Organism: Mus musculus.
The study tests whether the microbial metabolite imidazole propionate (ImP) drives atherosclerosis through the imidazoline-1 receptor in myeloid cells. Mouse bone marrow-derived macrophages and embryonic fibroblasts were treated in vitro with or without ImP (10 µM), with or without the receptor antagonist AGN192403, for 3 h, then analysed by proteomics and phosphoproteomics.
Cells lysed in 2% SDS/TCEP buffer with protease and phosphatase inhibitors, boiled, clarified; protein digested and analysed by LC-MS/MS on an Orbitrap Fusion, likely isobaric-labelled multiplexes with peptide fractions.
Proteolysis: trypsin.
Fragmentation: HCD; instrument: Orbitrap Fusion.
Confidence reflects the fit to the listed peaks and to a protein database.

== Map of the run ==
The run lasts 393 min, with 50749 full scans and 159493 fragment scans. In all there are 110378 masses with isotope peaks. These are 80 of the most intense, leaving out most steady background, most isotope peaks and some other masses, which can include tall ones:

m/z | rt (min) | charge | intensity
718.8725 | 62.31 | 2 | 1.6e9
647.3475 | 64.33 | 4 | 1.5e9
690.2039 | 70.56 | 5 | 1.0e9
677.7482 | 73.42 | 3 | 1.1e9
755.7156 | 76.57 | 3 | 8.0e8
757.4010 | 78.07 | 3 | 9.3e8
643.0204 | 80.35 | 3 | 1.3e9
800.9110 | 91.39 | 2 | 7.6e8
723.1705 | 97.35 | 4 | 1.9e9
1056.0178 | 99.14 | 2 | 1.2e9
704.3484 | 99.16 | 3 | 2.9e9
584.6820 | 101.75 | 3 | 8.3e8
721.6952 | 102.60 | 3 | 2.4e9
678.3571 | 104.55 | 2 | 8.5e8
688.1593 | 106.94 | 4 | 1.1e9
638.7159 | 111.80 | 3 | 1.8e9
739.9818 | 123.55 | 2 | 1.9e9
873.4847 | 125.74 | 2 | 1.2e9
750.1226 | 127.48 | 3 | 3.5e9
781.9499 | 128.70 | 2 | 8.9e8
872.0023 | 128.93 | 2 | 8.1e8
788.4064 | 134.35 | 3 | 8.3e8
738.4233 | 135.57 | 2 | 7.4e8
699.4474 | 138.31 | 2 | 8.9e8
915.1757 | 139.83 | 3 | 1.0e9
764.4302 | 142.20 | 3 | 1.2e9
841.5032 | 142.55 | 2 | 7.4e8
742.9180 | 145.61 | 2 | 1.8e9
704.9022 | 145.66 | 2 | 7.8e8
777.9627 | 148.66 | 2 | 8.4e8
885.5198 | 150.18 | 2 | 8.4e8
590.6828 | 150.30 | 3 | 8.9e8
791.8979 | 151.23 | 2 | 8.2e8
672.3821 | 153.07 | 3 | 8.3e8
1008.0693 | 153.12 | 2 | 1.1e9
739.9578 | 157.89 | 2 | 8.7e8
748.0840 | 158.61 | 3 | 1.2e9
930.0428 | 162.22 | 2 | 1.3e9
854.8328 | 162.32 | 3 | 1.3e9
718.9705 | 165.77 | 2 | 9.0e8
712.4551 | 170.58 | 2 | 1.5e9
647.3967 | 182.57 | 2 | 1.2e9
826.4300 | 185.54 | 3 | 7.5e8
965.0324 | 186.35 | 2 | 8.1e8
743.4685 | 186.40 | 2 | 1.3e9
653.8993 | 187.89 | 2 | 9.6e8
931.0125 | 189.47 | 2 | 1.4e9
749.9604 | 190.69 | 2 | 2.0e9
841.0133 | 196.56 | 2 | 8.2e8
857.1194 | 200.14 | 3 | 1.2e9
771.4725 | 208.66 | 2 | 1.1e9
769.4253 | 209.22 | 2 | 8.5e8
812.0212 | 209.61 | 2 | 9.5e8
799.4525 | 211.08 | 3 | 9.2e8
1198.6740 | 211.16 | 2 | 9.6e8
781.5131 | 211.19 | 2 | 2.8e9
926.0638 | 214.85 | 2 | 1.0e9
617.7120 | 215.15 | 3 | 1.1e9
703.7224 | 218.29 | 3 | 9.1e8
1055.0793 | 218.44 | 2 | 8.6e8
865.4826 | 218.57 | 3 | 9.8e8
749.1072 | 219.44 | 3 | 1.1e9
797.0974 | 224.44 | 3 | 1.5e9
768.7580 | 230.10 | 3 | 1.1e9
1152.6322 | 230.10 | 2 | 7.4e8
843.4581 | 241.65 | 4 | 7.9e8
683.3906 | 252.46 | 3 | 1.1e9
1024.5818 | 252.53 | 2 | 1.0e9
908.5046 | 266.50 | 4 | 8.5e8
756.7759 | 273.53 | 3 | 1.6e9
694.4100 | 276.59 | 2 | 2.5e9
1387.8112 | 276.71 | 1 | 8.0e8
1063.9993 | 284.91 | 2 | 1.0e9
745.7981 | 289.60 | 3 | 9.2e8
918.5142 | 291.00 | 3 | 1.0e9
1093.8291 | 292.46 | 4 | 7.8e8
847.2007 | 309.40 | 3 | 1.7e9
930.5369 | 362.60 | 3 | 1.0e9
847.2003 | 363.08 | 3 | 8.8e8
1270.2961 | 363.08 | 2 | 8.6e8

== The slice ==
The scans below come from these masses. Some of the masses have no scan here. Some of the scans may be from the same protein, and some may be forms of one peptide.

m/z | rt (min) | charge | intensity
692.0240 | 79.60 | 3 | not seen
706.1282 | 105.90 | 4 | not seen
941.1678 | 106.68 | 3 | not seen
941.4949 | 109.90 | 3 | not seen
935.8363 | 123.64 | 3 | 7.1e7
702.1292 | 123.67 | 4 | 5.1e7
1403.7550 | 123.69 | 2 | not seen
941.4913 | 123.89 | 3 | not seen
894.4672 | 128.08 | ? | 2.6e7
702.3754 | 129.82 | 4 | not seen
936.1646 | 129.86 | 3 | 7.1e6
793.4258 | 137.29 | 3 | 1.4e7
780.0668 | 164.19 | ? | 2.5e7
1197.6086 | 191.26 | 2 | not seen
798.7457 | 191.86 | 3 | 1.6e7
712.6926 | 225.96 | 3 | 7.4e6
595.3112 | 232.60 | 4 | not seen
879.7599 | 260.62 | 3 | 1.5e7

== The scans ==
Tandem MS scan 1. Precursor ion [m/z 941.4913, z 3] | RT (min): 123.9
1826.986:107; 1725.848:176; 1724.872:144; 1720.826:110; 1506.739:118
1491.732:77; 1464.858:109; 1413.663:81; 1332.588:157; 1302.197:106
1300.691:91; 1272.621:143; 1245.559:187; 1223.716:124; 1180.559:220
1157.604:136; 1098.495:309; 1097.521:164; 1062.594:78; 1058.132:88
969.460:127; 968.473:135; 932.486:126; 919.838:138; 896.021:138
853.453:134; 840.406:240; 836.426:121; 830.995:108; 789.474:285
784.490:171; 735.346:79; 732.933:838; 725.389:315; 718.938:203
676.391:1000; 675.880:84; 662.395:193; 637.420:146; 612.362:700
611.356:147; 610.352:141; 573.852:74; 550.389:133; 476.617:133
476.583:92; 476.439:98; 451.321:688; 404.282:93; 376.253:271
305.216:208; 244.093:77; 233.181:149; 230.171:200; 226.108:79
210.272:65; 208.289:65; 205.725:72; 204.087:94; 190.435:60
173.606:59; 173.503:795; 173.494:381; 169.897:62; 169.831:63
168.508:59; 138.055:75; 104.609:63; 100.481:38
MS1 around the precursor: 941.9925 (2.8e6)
Interpreted peaks:
676.391 → b6^2
732.933 → b7^2
612.362 → b5^2
451.321 → y1
725.389 → y3
789.474 → b8^2
1180.559 → y7-CH4SO
305.216 → whole tag
1097.521 → y6
611.356 → y2
919.838 → p-CH4SO^3
968.473 → y5
853.453 → y4
1223.716 → b5
836.426 → y4-NH3
1464.858 → b7
Suggested sequence: (tmtpro)-K(tmtpro)LEEDQIIM(ox)EDQNC(cam)K(tmtpro) at M+1 (prob. 80%)

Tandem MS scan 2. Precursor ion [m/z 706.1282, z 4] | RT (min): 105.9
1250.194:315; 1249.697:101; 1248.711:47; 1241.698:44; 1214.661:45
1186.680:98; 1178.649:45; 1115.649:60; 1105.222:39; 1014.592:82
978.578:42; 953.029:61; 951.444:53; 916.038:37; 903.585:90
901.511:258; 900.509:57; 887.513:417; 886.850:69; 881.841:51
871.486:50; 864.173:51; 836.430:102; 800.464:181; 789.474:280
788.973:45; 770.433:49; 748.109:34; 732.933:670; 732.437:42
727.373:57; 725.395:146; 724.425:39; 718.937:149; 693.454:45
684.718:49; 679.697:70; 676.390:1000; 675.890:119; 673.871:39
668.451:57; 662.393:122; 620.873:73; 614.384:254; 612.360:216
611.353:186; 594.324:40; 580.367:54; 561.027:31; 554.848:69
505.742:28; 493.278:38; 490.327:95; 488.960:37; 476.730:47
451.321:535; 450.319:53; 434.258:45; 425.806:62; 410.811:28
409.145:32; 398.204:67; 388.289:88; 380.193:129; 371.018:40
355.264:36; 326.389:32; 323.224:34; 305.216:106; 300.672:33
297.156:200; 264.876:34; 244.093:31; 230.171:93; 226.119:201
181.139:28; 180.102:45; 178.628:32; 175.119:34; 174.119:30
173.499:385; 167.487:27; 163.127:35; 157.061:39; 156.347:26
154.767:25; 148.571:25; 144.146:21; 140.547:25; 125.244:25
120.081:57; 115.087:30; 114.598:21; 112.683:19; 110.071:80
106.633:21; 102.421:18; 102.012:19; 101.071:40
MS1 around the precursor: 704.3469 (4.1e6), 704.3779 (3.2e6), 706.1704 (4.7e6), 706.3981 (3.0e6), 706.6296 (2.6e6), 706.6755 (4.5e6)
Interpreted peaks:
676.390 → b6^2
732.933 → b7^2
451.321 → y1
789.474 → b8^2
612.360 → b5^2
611.353 → y2
725.395 → y3
305.216 → whole tag
836.430 → y4-NH3
490.327 → b3^2
554.848 → b4^2
425.806 → b2^2
101.071 → imm(Q)
594.324 → y2-NH3
724.425 → b7-NH3^2
Suggested sequence: (tmtpro)-K(tmtpro)LEEDQIIM(ox)EDQNC(cam)K(tmtpro) (prob. 99%)

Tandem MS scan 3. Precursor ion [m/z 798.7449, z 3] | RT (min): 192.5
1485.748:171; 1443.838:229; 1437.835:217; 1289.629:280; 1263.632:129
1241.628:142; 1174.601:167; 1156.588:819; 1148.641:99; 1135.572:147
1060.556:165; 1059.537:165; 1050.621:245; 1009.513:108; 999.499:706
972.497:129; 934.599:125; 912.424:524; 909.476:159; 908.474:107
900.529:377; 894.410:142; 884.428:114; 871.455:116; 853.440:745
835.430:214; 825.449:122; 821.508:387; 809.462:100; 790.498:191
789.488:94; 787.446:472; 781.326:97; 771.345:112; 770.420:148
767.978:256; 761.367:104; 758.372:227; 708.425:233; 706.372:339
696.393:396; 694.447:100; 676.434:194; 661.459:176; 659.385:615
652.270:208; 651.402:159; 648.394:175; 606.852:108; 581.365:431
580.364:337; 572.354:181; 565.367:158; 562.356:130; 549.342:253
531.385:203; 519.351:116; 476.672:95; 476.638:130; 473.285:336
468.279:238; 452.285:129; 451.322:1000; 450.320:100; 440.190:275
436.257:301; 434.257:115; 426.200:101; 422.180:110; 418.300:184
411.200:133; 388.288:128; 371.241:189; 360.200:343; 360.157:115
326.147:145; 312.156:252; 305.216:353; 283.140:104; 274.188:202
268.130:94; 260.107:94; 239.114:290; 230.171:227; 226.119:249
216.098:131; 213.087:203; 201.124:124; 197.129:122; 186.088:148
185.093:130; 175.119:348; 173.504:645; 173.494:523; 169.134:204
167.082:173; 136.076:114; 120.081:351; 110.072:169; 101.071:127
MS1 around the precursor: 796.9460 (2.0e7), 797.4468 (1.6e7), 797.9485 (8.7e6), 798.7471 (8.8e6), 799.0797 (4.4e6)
Interpreted peaks:
451.322 → y1
305.216 → whole tag
580.364 → y2
418.300 → b1
648.394 → b3
651.402 → y3
562.356 → y2-H2O
101.071 → imm(Q)
519.351 → b2
1009.513 → b6
908.474 → b5
Suggested sequence: (tmtpro)-LTEMETMQSQLM(ox)AEK(tmtpro) (prob. 60%); alternatively (tmtpro)-LTEMETM(ox)QSQLMAEK(tmtpro) (prob. 30%)
These differ only in where the modification sits.

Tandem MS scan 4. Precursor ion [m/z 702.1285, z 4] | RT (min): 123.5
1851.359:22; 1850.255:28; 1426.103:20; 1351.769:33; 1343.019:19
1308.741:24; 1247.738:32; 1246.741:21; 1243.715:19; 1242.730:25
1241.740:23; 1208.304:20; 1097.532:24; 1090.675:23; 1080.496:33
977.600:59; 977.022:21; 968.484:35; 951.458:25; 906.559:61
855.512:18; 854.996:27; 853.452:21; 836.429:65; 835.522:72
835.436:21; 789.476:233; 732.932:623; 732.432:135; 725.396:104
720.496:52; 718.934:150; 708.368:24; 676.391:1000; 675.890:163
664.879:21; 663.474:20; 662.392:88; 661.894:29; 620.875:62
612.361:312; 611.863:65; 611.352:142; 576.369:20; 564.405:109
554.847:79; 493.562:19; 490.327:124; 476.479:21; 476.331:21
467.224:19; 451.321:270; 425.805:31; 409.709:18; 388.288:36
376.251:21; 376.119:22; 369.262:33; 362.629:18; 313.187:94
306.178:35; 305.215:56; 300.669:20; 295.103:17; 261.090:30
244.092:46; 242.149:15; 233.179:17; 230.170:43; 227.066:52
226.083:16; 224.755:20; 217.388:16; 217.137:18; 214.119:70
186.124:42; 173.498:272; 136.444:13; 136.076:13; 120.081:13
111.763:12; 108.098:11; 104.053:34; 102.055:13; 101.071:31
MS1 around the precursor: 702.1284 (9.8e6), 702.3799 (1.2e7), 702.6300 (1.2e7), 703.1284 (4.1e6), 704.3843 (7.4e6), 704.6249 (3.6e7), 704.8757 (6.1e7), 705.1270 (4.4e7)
Relative to scan 2, this peptide measures about 16.00 Da lighter. Shared peaks include that scan's b4^2, b5^2, b6^2, b7^2, b8^2, y1, y2 and y3.
Interpreted peaks:
676.391 → b6^2
732.932 → b7^2
612.361 → b5^2
451.321 → y1
789.476 → b8^2
611.352 → y2
490.327 → b3^2
725.396 → y3
554.847 → b4^2
836.429 → y4-NH3
305.215 → whole tag
244.092 → internal DQ
306.178 → y2^2
968.484 → y5
104.053 → imm(M)
1351.769 → b6
369.262 → b1^2
1080.496 → y6-NH3
101.071 → imm(Q)
425.805 → b2^2
261.090 → internal ME
854.996 → b9^2
951.458 → y5-NH3
708.368 → y3-NH3
1097.532 → y6
1090.675 → b4-H2O
376.119 → internal MED
853.452 → y4
977.022 → b11^2
242.149 → internal QI
102.055 → imm(E)
Suggested sequence: (tmtpro)-K(tmtpro)LEEDQIIMEDQNC(cam)K(tmtpro) (prob. 99%)

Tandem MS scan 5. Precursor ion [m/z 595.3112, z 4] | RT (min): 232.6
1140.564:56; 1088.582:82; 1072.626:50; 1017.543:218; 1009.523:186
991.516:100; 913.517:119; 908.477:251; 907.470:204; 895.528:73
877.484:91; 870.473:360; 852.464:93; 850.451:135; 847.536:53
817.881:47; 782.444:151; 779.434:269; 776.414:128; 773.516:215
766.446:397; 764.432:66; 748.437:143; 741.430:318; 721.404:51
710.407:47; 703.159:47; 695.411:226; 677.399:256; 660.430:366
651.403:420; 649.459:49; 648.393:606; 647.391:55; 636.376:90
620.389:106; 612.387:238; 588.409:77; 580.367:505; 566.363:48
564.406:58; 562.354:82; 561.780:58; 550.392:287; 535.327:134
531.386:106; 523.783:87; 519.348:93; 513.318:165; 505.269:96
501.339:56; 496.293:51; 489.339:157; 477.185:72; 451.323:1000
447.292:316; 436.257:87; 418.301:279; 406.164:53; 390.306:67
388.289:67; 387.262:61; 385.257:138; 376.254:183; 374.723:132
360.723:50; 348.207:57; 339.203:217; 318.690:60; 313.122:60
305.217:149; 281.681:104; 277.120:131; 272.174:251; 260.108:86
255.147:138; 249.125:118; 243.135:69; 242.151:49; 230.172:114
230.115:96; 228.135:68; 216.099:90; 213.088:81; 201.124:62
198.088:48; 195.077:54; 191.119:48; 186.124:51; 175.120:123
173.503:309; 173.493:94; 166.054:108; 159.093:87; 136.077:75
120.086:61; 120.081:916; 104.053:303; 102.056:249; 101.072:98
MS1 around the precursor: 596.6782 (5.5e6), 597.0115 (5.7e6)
Interpreted peaks:
451.323 → y1
648.393 → b3
580.367 → y2
651.403 → y3
104.053 → imm(M)
418.301 → b1
779.434 → b4
908.477 → b5
102.056 → imm(E)
1009.523 → b6
782.444 → y4
305.217 → whole tag
281.681 → y2-H2O^2
991.516 → b6-H2O
101.072 → imm(Q)
519.348 → b2
562.354 → y2-H2O
895.528 → y5
390.306 → a1
764.432 → y4-H2O
501.339 → b2-H2O
1140.564 → b7
Suggested sequence: (tmtpro)-LTEMETMQSQLMAEK(tmtpro) (prob. 99%)
Probable second peptide in the scan: (tmtpro)-AAFTAFEEVQLPR, charge 3, m/z 595.00; its peaks: y1 175.120, y2 272.174, y3 385.257, b2 447.292, y4 513.318, y5 612.387, b4 695.411, y6 741.430, b5 766.446, y7 870.473, b6 913.517, y8 1017.543, y9 1088.582

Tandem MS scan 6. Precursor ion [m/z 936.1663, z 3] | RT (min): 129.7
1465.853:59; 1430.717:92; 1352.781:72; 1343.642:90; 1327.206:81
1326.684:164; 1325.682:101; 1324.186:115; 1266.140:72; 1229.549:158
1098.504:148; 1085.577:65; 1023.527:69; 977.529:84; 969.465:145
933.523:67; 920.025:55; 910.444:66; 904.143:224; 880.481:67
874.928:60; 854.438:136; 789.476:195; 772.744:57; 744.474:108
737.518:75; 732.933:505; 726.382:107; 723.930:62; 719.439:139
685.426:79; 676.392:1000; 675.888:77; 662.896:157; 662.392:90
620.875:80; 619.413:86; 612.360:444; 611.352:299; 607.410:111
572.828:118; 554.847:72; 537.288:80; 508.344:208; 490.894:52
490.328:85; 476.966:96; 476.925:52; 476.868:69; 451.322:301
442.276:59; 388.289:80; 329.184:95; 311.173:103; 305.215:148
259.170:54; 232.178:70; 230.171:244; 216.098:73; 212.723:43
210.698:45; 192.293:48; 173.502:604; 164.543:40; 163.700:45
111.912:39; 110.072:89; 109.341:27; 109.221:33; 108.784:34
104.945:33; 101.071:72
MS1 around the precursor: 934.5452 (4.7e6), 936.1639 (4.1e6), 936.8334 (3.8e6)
Against scan 4, this peptide measures about 0.99 Da heavier. The peaks in common include scan 4's b3^2, b4^2, b5^2, b6^2, b7^2, b8^2, y1 and y2. Moved by the same mass: scan 4's y3 to 726.382, y4 to 854.438, y5 to 969.465, y6 to 1098.504.
Interpreted peaks:
676.392 → b6^2
732.933 → b7^2
612.360 → b5^2
451.322 → y1
611.352 → y2
789.476 → b8^2
1229.549 → y7
305.215 → whole tag
1098.504 → y6
969.465 → y5
854.438 → y4
726.382 → y3
490.328 → b3^2
737.518 → b1
101.071 → imm(Q)
554.847 → b4^2
723.930 → b7-H2O^2
Suggested sequence: (tmtpro)-K(tmtpro)LEEDQIIMEDQN(deam)C(cam)K(tmtpro) (prob. 95%)

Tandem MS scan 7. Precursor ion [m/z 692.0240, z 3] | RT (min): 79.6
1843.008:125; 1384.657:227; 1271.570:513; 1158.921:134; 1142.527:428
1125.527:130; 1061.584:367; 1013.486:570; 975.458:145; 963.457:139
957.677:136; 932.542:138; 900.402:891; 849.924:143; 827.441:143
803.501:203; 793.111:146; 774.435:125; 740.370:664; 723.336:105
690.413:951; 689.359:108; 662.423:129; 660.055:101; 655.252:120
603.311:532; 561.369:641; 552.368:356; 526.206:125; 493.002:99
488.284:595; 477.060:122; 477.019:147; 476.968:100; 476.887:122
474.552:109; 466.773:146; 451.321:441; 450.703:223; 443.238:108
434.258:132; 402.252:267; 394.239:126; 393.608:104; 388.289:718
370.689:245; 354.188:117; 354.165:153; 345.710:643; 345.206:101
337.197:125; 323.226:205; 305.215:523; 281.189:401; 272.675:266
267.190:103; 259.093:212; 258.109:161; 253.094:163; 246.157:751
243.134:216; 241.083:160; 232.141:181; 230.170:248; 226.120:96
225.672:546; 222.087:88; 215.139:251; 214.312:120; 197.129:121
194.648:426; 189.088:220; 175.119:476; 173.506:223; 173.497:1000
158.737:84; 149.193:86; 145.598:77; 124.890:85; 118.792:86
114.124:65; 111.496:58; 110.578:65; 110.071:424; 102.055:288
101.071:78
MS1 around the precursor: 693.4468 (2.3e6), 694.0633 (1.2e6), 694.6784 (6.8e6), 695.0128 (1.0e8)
Interpreted peaks:
690.413 → b3
900.402 → y7
246.157 → y2
740.370 → y6
345.710 → b3^2
561.369 → b2
488.284 → y4
1013.486 → y8
603.311 → y5
305.215 → whole tag
1271.570 → y10
175.119 → y1
1142.527 → y9
110.071 → imm(H)
281.189 → b2^2
1061.584 → b6
102.055 → imm(E)
402.252 → b4^2
272.675 → b2-NH3^2
215.139 → internal EL-CO
370.689 → y6^2
1384.657 → y11
450.703 → y7^2
243.134 → internal EL
259.093 → internal EE
803.501 → b4
253.094 → internal HD
258.109 → internal QE
241.083 → internal EE-H2O
466.773 → b5^2
932.542 → b5
662.423 → a3
526.206 → internal IC(cam)HD
337.197 → b3-NH3^2
101.071 → imm(Q)
Suggested sequence: K(tmtpro)QELEEIC(cam)HDLEAR (prob. 90%); alternatively (tmtpro)-KQELEEIC(cam)HDLEAR (prob. 10%)
These differ only in where the modification sits.

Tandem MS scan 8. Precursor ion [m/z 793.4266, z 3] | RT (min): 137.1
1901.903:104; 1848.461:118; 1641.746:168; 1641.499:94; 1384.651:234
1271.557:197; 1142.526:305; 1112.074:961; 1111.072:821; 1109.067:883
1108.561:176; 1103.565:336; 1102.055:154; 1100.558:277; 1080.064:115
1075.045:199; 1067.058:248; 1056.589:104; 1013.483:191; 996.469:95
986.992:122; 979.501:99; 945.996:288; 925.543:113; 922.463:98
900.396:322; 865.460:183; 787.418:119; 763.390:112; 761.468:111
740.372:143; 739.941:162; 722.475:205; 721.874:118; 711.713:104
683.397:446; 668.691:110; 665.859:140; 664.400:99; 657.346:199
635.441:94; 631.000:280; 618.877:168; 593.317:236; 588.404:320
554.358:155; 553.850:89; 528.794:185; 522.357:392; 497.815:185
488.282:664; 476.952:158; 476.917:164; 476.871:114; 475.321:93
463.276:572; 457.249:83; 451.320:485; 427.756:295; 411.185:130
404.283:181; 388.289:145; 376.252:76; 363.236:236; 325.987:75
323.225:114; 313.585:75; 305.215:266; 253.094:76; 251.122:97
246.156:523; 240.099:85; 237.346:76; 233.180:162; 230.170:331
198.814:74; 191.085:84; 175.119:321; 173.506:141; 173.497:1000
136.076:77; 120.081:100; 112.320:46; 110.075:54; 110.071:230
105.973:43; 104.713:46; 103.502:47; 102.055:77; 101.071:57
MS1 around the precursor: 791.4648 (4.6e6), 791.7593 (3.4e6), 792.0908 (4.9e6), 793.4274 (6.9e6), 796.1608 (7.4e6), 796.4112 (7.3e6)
Relative to scan 7, this peptide measures about 304.21 Da heavier. Recurring here: that scan's y2, y4, y6, y7, y8, y9, y10 and y11. Moved by the same mass, divided by the ion's charge: that scan's b3^2 to 497.815, b4^2 to 554.358, b5^2 to 618.877.
Interpreted peaks:
488.282 → y4
246.156 → y2
683.397 → b6^2
900.396 → y7
175.119 → y1
1142.526 → y9
945.996 → b10^2
305.215 → whole tag
1067.058 → b12^2
1384.651 → y11
110.071 → imm(H)
1271.557 → y10
1013.483 → y8
497.815 → b3^2
1641.746 → y13
618.877 → b5^2
739.941 → b7^2
554.358 → b4^2
740.372 → y6
787.418 → p-H2O^3
996.469 → y8-NH3
102.055 → imm(E)
101.071 → imm(Q)
Suggested sequence: (tmtpro)-K(tmtpro)QELEEIC(cam)HDLEAR (prob. 99%)

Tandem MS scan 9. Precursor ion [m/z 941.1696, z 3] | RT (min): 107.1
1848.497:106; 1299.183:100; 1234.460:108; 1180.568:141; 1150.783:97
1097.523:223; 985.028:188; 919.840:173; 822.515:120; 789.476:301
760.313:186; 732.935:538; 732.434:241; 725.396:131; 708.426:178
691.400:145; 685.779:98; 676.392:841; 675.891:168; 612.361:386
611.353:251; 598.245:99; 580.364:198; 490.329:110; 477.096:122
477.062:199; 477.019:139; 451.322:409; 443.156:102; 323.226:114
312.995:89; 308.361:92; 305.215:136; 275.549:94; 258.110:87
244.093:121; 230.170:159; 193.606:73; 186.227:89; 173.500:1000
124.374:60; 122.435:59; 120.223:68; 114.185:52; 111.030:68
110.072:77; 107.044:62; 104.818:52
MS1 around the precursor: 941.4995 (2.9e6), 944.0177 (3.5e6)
Same neutral mass as scan 2, in a different charge state. Recurring here: scan 2's b3^2, b5^2, b6^2, b7^2, b8^2, y1, y2 and y3.
Interpreted peaks:
676.392 → b6^2
732.935 → b7^2
451.322 → y1
612.361 → b5^2
789.476 → b8^2
611.353 → y2
1097.523 → y6
985.028 → b11^2
919.840 → p-CH4SO^3
1180.568 → y7-CH4SO
305.215 → whole tag
725.396 → y3
490.329 → b3^2
Suggested sequence: (tmtpro)-K(tmtpro)LEEDQIIM(ox)EDQNC(cam)K(tmtpro) (prob. 99%)

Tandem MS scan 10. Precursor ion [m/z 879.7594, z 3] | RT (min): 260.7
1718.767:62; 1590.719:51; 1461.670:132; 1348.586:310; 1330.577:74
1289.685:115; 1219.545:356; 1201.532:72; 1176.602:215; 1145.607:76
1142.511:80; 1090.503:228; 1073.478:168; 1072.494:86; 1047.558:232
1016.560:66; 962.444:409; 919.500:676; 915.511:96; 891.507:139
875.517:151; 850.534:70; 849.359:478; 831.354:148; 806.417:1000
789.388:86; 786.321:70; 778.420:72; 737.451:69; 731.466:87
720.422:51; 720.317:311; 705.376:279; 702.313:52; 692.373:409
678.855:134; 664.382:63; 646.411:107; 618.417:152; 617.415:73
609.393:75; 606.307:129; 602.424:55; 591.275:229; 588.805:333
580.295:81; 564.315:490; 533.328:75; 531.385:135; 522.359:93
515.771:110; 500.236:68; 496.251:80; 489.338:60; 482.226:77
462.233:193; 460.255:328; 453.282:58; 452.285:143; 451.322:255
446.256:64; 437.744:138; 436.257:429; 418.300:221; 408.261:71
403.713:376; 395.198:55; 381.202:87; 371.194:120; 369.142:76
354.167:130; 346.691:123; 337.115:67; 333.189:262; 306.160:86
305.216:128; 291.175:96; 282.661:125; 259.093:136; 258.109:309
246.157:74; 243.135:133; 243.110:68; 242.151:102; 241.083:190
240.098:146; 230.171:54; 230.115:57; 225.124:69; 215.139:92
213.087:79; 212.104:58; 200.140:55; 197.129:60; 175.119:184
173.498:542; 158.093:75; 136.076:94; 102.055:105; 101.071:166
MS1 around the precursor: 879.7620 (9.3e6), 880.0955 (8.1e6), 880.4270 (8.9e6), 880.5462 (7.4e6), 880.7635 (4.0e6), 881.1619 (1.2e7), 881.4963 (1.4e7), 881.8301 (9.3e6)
Interpreted peaks:
806.417 → b4
919.500 → b5
564.315 → b2
849.359 → y7
436.257 → b1
962.444 → y8
692.373 → b3
1219.545 → y10
720.317 → y6
1348.586 → y11
258.109 → internal QE
333.189 → y3
1047.558 → b6
591.275 → y5
1090.503 → y9
1176.602 → b7
462.233 → y4
241.083 → internal EE-H2O
175.119 → y1
1073.478 → y9-NH3
101.071 → imm(Q)
831.354 → y7-H2O
240.098 → internal QE-H2O
891.507 → a5
259.093 → internal EE
243.135 → internal EL
1461.670 → y12
305.216 → whole tag
371.194 → internal IQE
1289.685 → b8
102.055 → imm(E)
242.151 → internal IQ
215.139 → internal EL-CO
789.388 → b4-NH3
1072.494 → y9-H2O
158.093 → y1-NH3
1330.577 → y11-H2O
246.157 → y2
1201.532 → y10-H2O
778.420 → a4
408.261 → a1
225.124 → internal EL-H2O
500.236 → internal QELE
243.110 → internal QN
664.382 → a3
1718.767 → y14
230.115 → internal QE-CO
702.313 → y6-H2O
1590.719 → y13
Suggested sequence: (tmtpro)-MQQNIQELEEQLEEEESAR (prob. 99%)

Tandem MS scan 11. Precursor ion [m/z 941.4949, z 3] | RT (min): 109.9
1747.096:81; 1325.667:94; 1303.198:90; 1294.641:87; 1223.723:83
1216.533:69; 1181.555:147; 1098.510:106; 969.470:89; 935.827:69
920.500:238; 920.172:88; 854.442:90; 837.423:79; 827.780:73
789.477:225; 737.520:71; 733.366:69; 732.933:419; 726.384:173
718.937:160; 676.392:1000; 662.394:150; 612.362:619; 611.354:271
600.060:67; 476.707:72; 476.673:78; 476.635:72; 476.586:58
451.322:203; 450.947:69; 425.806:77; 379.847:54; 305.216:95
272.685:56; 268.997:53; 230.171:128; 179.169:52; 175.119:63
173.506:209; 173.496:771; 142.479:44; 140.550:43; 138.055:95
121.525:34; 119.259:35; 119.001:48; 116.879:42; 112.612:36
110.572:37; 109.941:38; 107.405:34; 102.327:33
Compared with scan 9, this peptide measures about 0.98 Da heavier. Shared peaks include that scan's b5^2, b6^2, b7^2, b8^2, y1 and y2. Moved by the same mass: that scan's y3 to 726.384, y6 to 1098.510.
Interpreted peaks:
676.392 → b6^2
612.362 → b5^2
732.933 → b7^2
611.354 → y2
920.500 → p-CH4SO^3 isotope
789.477 → b8^2
451.322 → y1
726.384 → y3
1181.555 → y7-CH4SO
1098.510 → y6
305.216 → whole tag
854.442 → y4
969.470 → y5
920.172 → p-CH4SO^3
1294.641 → y8-CH4SO
1223.723 → b5
425.806 → b2^2
737.520 → b1
935.827 → p-NH3^3
Suggested sequence: (tmtpro)-K(tmtpro)LEEDQIIM(ox)EDQN(deam)C(cam)K(tmtpro) (prob. 99%)

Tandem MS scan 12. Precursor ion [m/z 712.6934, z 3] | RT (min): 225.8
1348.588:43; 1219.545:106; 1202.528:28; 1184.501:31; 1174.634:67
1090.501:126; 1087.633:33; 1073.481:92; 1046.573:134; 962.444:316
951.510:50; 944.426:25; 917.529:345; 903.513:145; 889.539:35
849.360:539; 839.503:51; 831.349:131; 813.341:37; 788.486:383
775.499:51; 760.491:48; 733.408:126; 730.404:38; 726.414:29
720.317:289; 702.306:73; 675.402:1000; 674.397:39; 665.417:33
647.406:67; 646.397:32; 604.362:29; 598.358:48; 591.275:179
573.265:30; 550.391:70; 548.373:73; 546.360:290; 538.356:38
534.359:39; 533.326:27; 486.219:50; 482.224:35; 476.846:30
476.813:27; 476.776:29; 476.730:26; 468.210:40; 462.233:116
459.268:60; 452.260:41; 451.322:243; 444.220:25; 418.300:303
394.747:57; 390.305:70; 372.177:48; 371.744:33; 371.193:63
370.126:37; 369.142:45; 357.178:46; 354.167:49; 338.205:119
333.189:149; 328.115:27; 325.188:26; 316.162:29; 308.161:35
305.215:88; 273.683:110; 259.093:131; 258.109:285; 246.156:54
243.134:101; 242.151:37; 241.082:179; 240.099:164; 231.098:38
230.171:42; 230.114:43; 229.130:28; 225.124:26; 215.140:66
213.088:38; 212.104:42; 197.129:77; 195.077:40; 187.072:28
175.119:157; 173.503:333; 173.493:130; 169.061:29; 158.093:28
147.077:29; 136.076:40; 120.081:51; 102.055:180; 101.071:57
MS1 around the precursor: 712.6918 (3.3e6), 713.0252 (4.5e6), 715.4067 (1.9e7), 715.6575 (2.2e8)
Against scan 10, the neutral mass is about 501.20 Da lighter. The peaks in common include that scan's y4, y5, y6, y7, y8, y9, y10 and y11. Shifted by that mass: that scan's b5 to 418.300 (b1 here), b6 to 546.360 (b2 here), b7 to 675.402 (b3 here), b8 to 788.486 (b4 here).
Interpreted peaks:
675.402 → b3
849.360 → y7
788.486 → b4
917.529 → b5
962.444 → y8
418.300 → b1
546.360 → b2
720.317 → y6
258.109 → internal QE
102.055 → imm(E)
241.082 → internal EE-H2O
591.275 → y5
240.099 → internal QE-H2O
175.119 → y1
333.189 → y3
1046.573 → b6
259.093 → internal EE
831.349 → y7-H2O
1090.501 → y9
462.233 → y4
1219.545 → y10
243.134 → internal EL
1073.481 → y9-NH3
305.215 → whole tag
702.306 → y6-H2O
390.305 → a1
647.406 → a3
1174.634 → b7
215.140 → internal EL-CO
371.193 → internal QEL
101.071 → imm(Q)
246.156 → y2
354.167 → internal ELE-H2O
760.491 → a4
372.177 → internal ELE
230.114 → internal QE-CO
1348.588 → y11
231.098 → internal EE-CO
242.151 → internal QL
889.539 → a5
573.265 → y5-H2O
316.162 → y3-NH3
1202.528 → y10-NH3
229.130 → y2-NH3
158.093 → y1-NH3
225.124 → internal EL-H2O
444.220 → y4-H2O
944.426 → y8-H2O
Suggested sequence: (tmtpro)-IQELEEQLEEEESAR (prob. 99%)

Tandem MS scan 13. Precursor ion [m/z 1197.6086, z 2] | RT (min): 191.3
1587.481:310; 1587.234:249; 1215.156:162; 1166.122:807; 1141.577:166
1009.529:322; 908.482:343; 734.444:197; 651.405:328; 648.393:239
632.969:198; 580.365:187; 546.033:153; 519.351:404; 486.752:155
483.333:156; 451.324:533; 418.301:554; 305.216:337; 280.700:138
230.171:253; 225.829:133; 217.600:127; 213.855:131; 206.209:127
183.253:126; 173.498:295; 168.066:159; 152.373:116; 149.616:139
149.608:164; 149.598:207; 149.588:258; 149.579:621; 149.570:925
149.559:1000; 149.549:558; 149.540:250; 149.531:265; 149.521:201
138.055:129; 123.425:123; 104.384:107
Relative to scan 5, this peptide measures about 15.99 Da heavier. Shared peaks include scan 5's b1, b2, b3, b5, b6, y1, y2 and y3.
Interpreted peaks:
418.301 → b1
451.324 → y1
519.351 → b2
908.482 → b5
305.216 → whole tag
651.405 → y3
1009.529 → b6
648.393 → b3
580.365 → y2
Suggested sequence: (tmtpro)-LTEMETM(ox)QSQLMAEK(tmtpro) (prob. 60%); alternatively (tmtpro)-LTEMETMQSQLM(ox)AEK(tmtpro) (prob. 35%)
These differ only in where the modification sits.

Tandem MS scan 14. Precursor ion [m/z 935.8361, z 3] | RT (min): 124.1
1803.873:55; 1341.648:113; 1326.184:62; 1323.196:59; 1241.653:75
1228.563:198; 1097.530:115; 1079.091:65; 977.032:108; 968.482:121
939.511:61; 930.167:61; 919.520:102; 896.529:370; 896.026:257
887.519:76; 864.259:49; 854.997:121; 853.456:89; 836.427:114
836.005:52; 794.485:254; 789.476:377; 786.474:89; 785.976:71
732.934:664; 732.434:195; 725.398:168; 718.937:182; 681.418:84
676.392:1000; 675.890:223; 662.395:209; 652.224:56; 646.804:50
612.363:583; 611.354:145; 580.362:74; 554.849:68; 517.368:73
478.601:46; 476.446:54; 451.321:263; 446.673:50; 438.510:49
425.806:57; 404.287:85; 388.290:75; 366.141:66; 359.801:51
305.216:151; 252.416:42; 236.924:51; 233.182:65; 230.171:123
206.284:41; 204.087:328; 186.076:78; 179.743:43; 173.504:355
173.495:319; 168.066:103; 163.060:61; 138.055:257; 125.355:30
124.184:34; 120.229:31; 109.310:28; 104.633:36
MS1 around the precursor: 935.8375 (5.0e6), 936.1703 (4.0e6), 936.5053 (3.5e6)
Same neutral mass as scan 4, in a different charge state. The peaks in common include scan 4's b9^2, b11^2, y1, y2, y3, y4, y5 and y6.
Interpreted peaks:
676.392 → b6^2
732.934 → b7^2
612.363 → b5^2
789.476 → b8^2
451.321 → y1
1228.563 → y7
725.398 → y3
305.216 → whole tag
611.354 → y2
854.997 → b9^2
968.482 → y5
1097.530 → y6
836.427 → y4-NH3
1341.648 → y8
977.032 → b11^2
919.520 → b10^2
853.456 → y4
554.849 → b4^2
930.167 → p-NH3^3
425.806 → b2^2
Suggested sequence: (tmtpro)-K(tmtpro)LEEDQIIMEDQNC(cam)K(tmtpro) (prob. 99%)

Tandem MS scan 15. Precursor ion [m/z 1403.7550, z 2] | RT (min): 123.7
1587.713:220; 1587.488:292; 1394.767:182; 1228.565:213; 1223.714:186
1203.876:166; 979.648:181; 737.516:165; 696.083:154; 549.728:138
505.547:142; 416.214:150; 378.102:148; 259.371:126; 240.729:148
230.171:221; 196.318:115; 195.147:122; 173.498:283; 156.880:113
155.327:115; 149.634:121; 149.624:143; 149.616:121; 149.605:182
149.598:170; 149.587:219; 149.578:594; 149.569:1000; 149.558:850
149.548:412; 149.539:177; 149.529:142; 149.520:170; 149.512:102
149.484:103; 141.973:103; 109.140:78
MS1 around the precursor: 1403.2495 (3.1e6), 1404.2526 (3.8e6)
Interpreted peaks:
1228.565 → y7
1223.714 → b5
979.648 → b3
737.516 → b1
Suggested sequence: (tmtpro)-K(tmtpro)LEEDQIIMEDQNC(cam)K(tmtpro) at M+1 (prob. 70%)

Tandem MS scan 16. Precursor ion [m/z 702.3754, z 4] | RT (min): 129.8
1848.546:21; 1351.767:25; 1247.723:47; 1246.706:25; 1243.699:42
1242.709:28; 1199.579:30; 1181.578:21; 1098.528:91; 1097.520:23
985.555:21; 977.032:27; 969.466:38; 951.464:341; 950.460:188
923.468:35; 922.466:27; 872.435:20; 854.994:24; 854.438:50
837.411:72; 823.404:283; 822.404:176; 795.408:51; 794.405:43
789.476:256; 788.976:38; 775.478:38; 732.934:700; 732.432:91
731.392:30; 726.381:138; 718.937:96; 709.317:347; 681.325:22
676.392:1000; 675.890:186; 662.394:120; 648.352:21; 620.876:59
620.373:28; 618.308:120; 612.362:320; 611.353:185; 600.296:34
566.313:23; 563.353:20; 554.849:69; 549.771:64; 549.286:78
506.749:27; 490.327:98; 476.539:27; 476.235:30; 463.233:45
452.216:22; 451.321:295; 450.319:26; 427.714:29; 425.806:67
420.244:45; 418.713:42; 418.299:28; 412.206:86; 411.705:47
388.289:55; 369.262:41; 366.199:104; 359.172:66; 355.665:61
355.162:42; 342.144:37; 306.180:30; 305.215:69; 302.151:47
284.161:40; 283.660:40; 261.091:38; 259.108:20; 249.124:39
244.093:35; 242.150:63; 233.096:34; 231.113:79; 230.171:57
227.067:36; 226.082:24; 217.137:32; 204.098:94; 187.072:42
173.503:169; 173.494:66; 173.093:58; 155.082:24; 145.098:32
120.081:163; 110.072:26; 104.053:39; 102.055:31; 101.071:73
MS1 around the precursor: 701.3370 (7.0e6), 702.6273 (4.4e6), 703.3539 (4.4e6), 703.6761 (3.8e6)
The same neutral mass as scan 6, at another charge and at about the same time. Shared peaks include scan 6's b6^2, b7^2, b8^2, y1, y2, y3, y4 and y5.
Interpreted peaks:
676.392 → b6^2
732.934 → b7^2
951.464 → y5-H2O
612.362 → b5^2
451.321 → y1
789.476 → b8^2
611.353 → y2
726.381 → y3
490.327 → b3^2
101.071 → imm(Q)
837.411 → y4-NH3
554.849 → b4^2
305.215 → whole tag
425.806 → b2^2
242.150 → internal QI
854.438 → y4
369.262 → b1^2
104.053 → imm(M)
261.091 → internal ME
969.466 → y5
244.093 → internal DQ
233.096 → internal ME-CO
102.055 → imm(E)
306.180 → y2^2
476.235 → y5-H2O^2
977.032 → b11^2
1351.767 → b6
854.994 → b9^2
Suggested sequence: (tmtpro)-K(tmtpro)LEEDQIIMEDQN(deam)C(cam)K(tmtpro) (prob. 99%)

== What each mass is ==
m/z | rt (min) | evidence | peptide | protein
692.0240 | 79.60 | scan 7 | K(tmtpro)QELEEIC(cam)HDLEAR (site uncertain) | Myh9
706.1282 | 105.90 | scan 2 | (tmtpro)-K(tmtpro)LEEDQIIM(ox)EDQNC(cam)K(tmtpro) | Myh9
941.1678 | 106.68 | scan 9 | (tmtpro)-K(tmtpro)LEEDQIIM(ox)EDQNC(cam)K(tmtpro) | Myh9
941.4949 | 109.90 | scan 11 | (tmtpro)-K(tmtpro)LEEDQIIM(ox)EDQN(deam)C(cam)K(tmtpro) | Myh9
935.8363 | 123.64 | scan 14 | (tmtpro)-K(tmtpro)LEEDQIIMEDQNC(cam)K(tmtpro) | Myh9
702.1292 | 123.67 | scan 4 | (tmtpro)-K(tmtpro)LEEDQIIMEDQNC(cam)K(tmtpro) | Myh9
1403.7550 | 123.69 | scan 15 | (tmtpro)-K(tmtpro)LEEDQIIMEDQNC(cam)K(tmtpro) at M+1 (uncertain) | Myh9, if the peptide is right
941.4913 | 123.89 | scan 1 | (tmtpro)-K(tmtpro)LEEDQIIM(ox)EDQNC(cam)K(tmtpro) at M+1 (uncertain) | Myh9, if the peptide is right
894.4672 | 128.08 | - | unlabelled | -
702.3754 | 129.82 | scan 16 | (tmtpro)-K(tmtpro)LEEDQIIMEDQN(deam)C(cam)K(tmtpro) | Myh9
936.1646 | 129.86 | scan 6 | (tmtpro)-K(tmtpro)LEEDQIIMEDQN(deam)C(cam)K(tmtpro) | Myh9
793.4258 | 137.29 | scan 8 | (tmtpro)-K(tmtpro)QELEEIC(cam)HDLEAR | Myh9
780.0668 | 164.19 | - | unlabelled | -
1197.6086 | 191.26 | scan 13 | (tmtpro)-LTEMETM(ox)QSQLMAEK(tmtpro) (site uncertain) | Myh9
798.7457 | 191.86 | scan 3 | (tmtpro)-LTEMETMQSQLM(ox)AEK(tmtpro) (site uncertain) | Myh9
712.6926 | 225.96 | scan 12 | (tmtpro)-IQELEEQLEEEESAR | Myh9
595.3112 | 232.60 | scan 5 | (tmtpro)-LTEMETMQSQLMAEK(tmtpro) | Myh9
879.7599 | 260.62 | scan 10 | (tmtpro)-MQQNIQELEEQLEEEESAR | Myh9

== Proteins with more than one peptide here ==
- Scans 2, 3, 4, 5, 6, 7, 8, 9, 10, 11, 12, 13, 14 and 16: 5 peptides of Myosin-9 (Myh9, Q8VDD5). These scans cover residues 868-882, 910-923, 941-959 and 975-989 of its 1960 residues. Scans 1 and 15 may belong here too.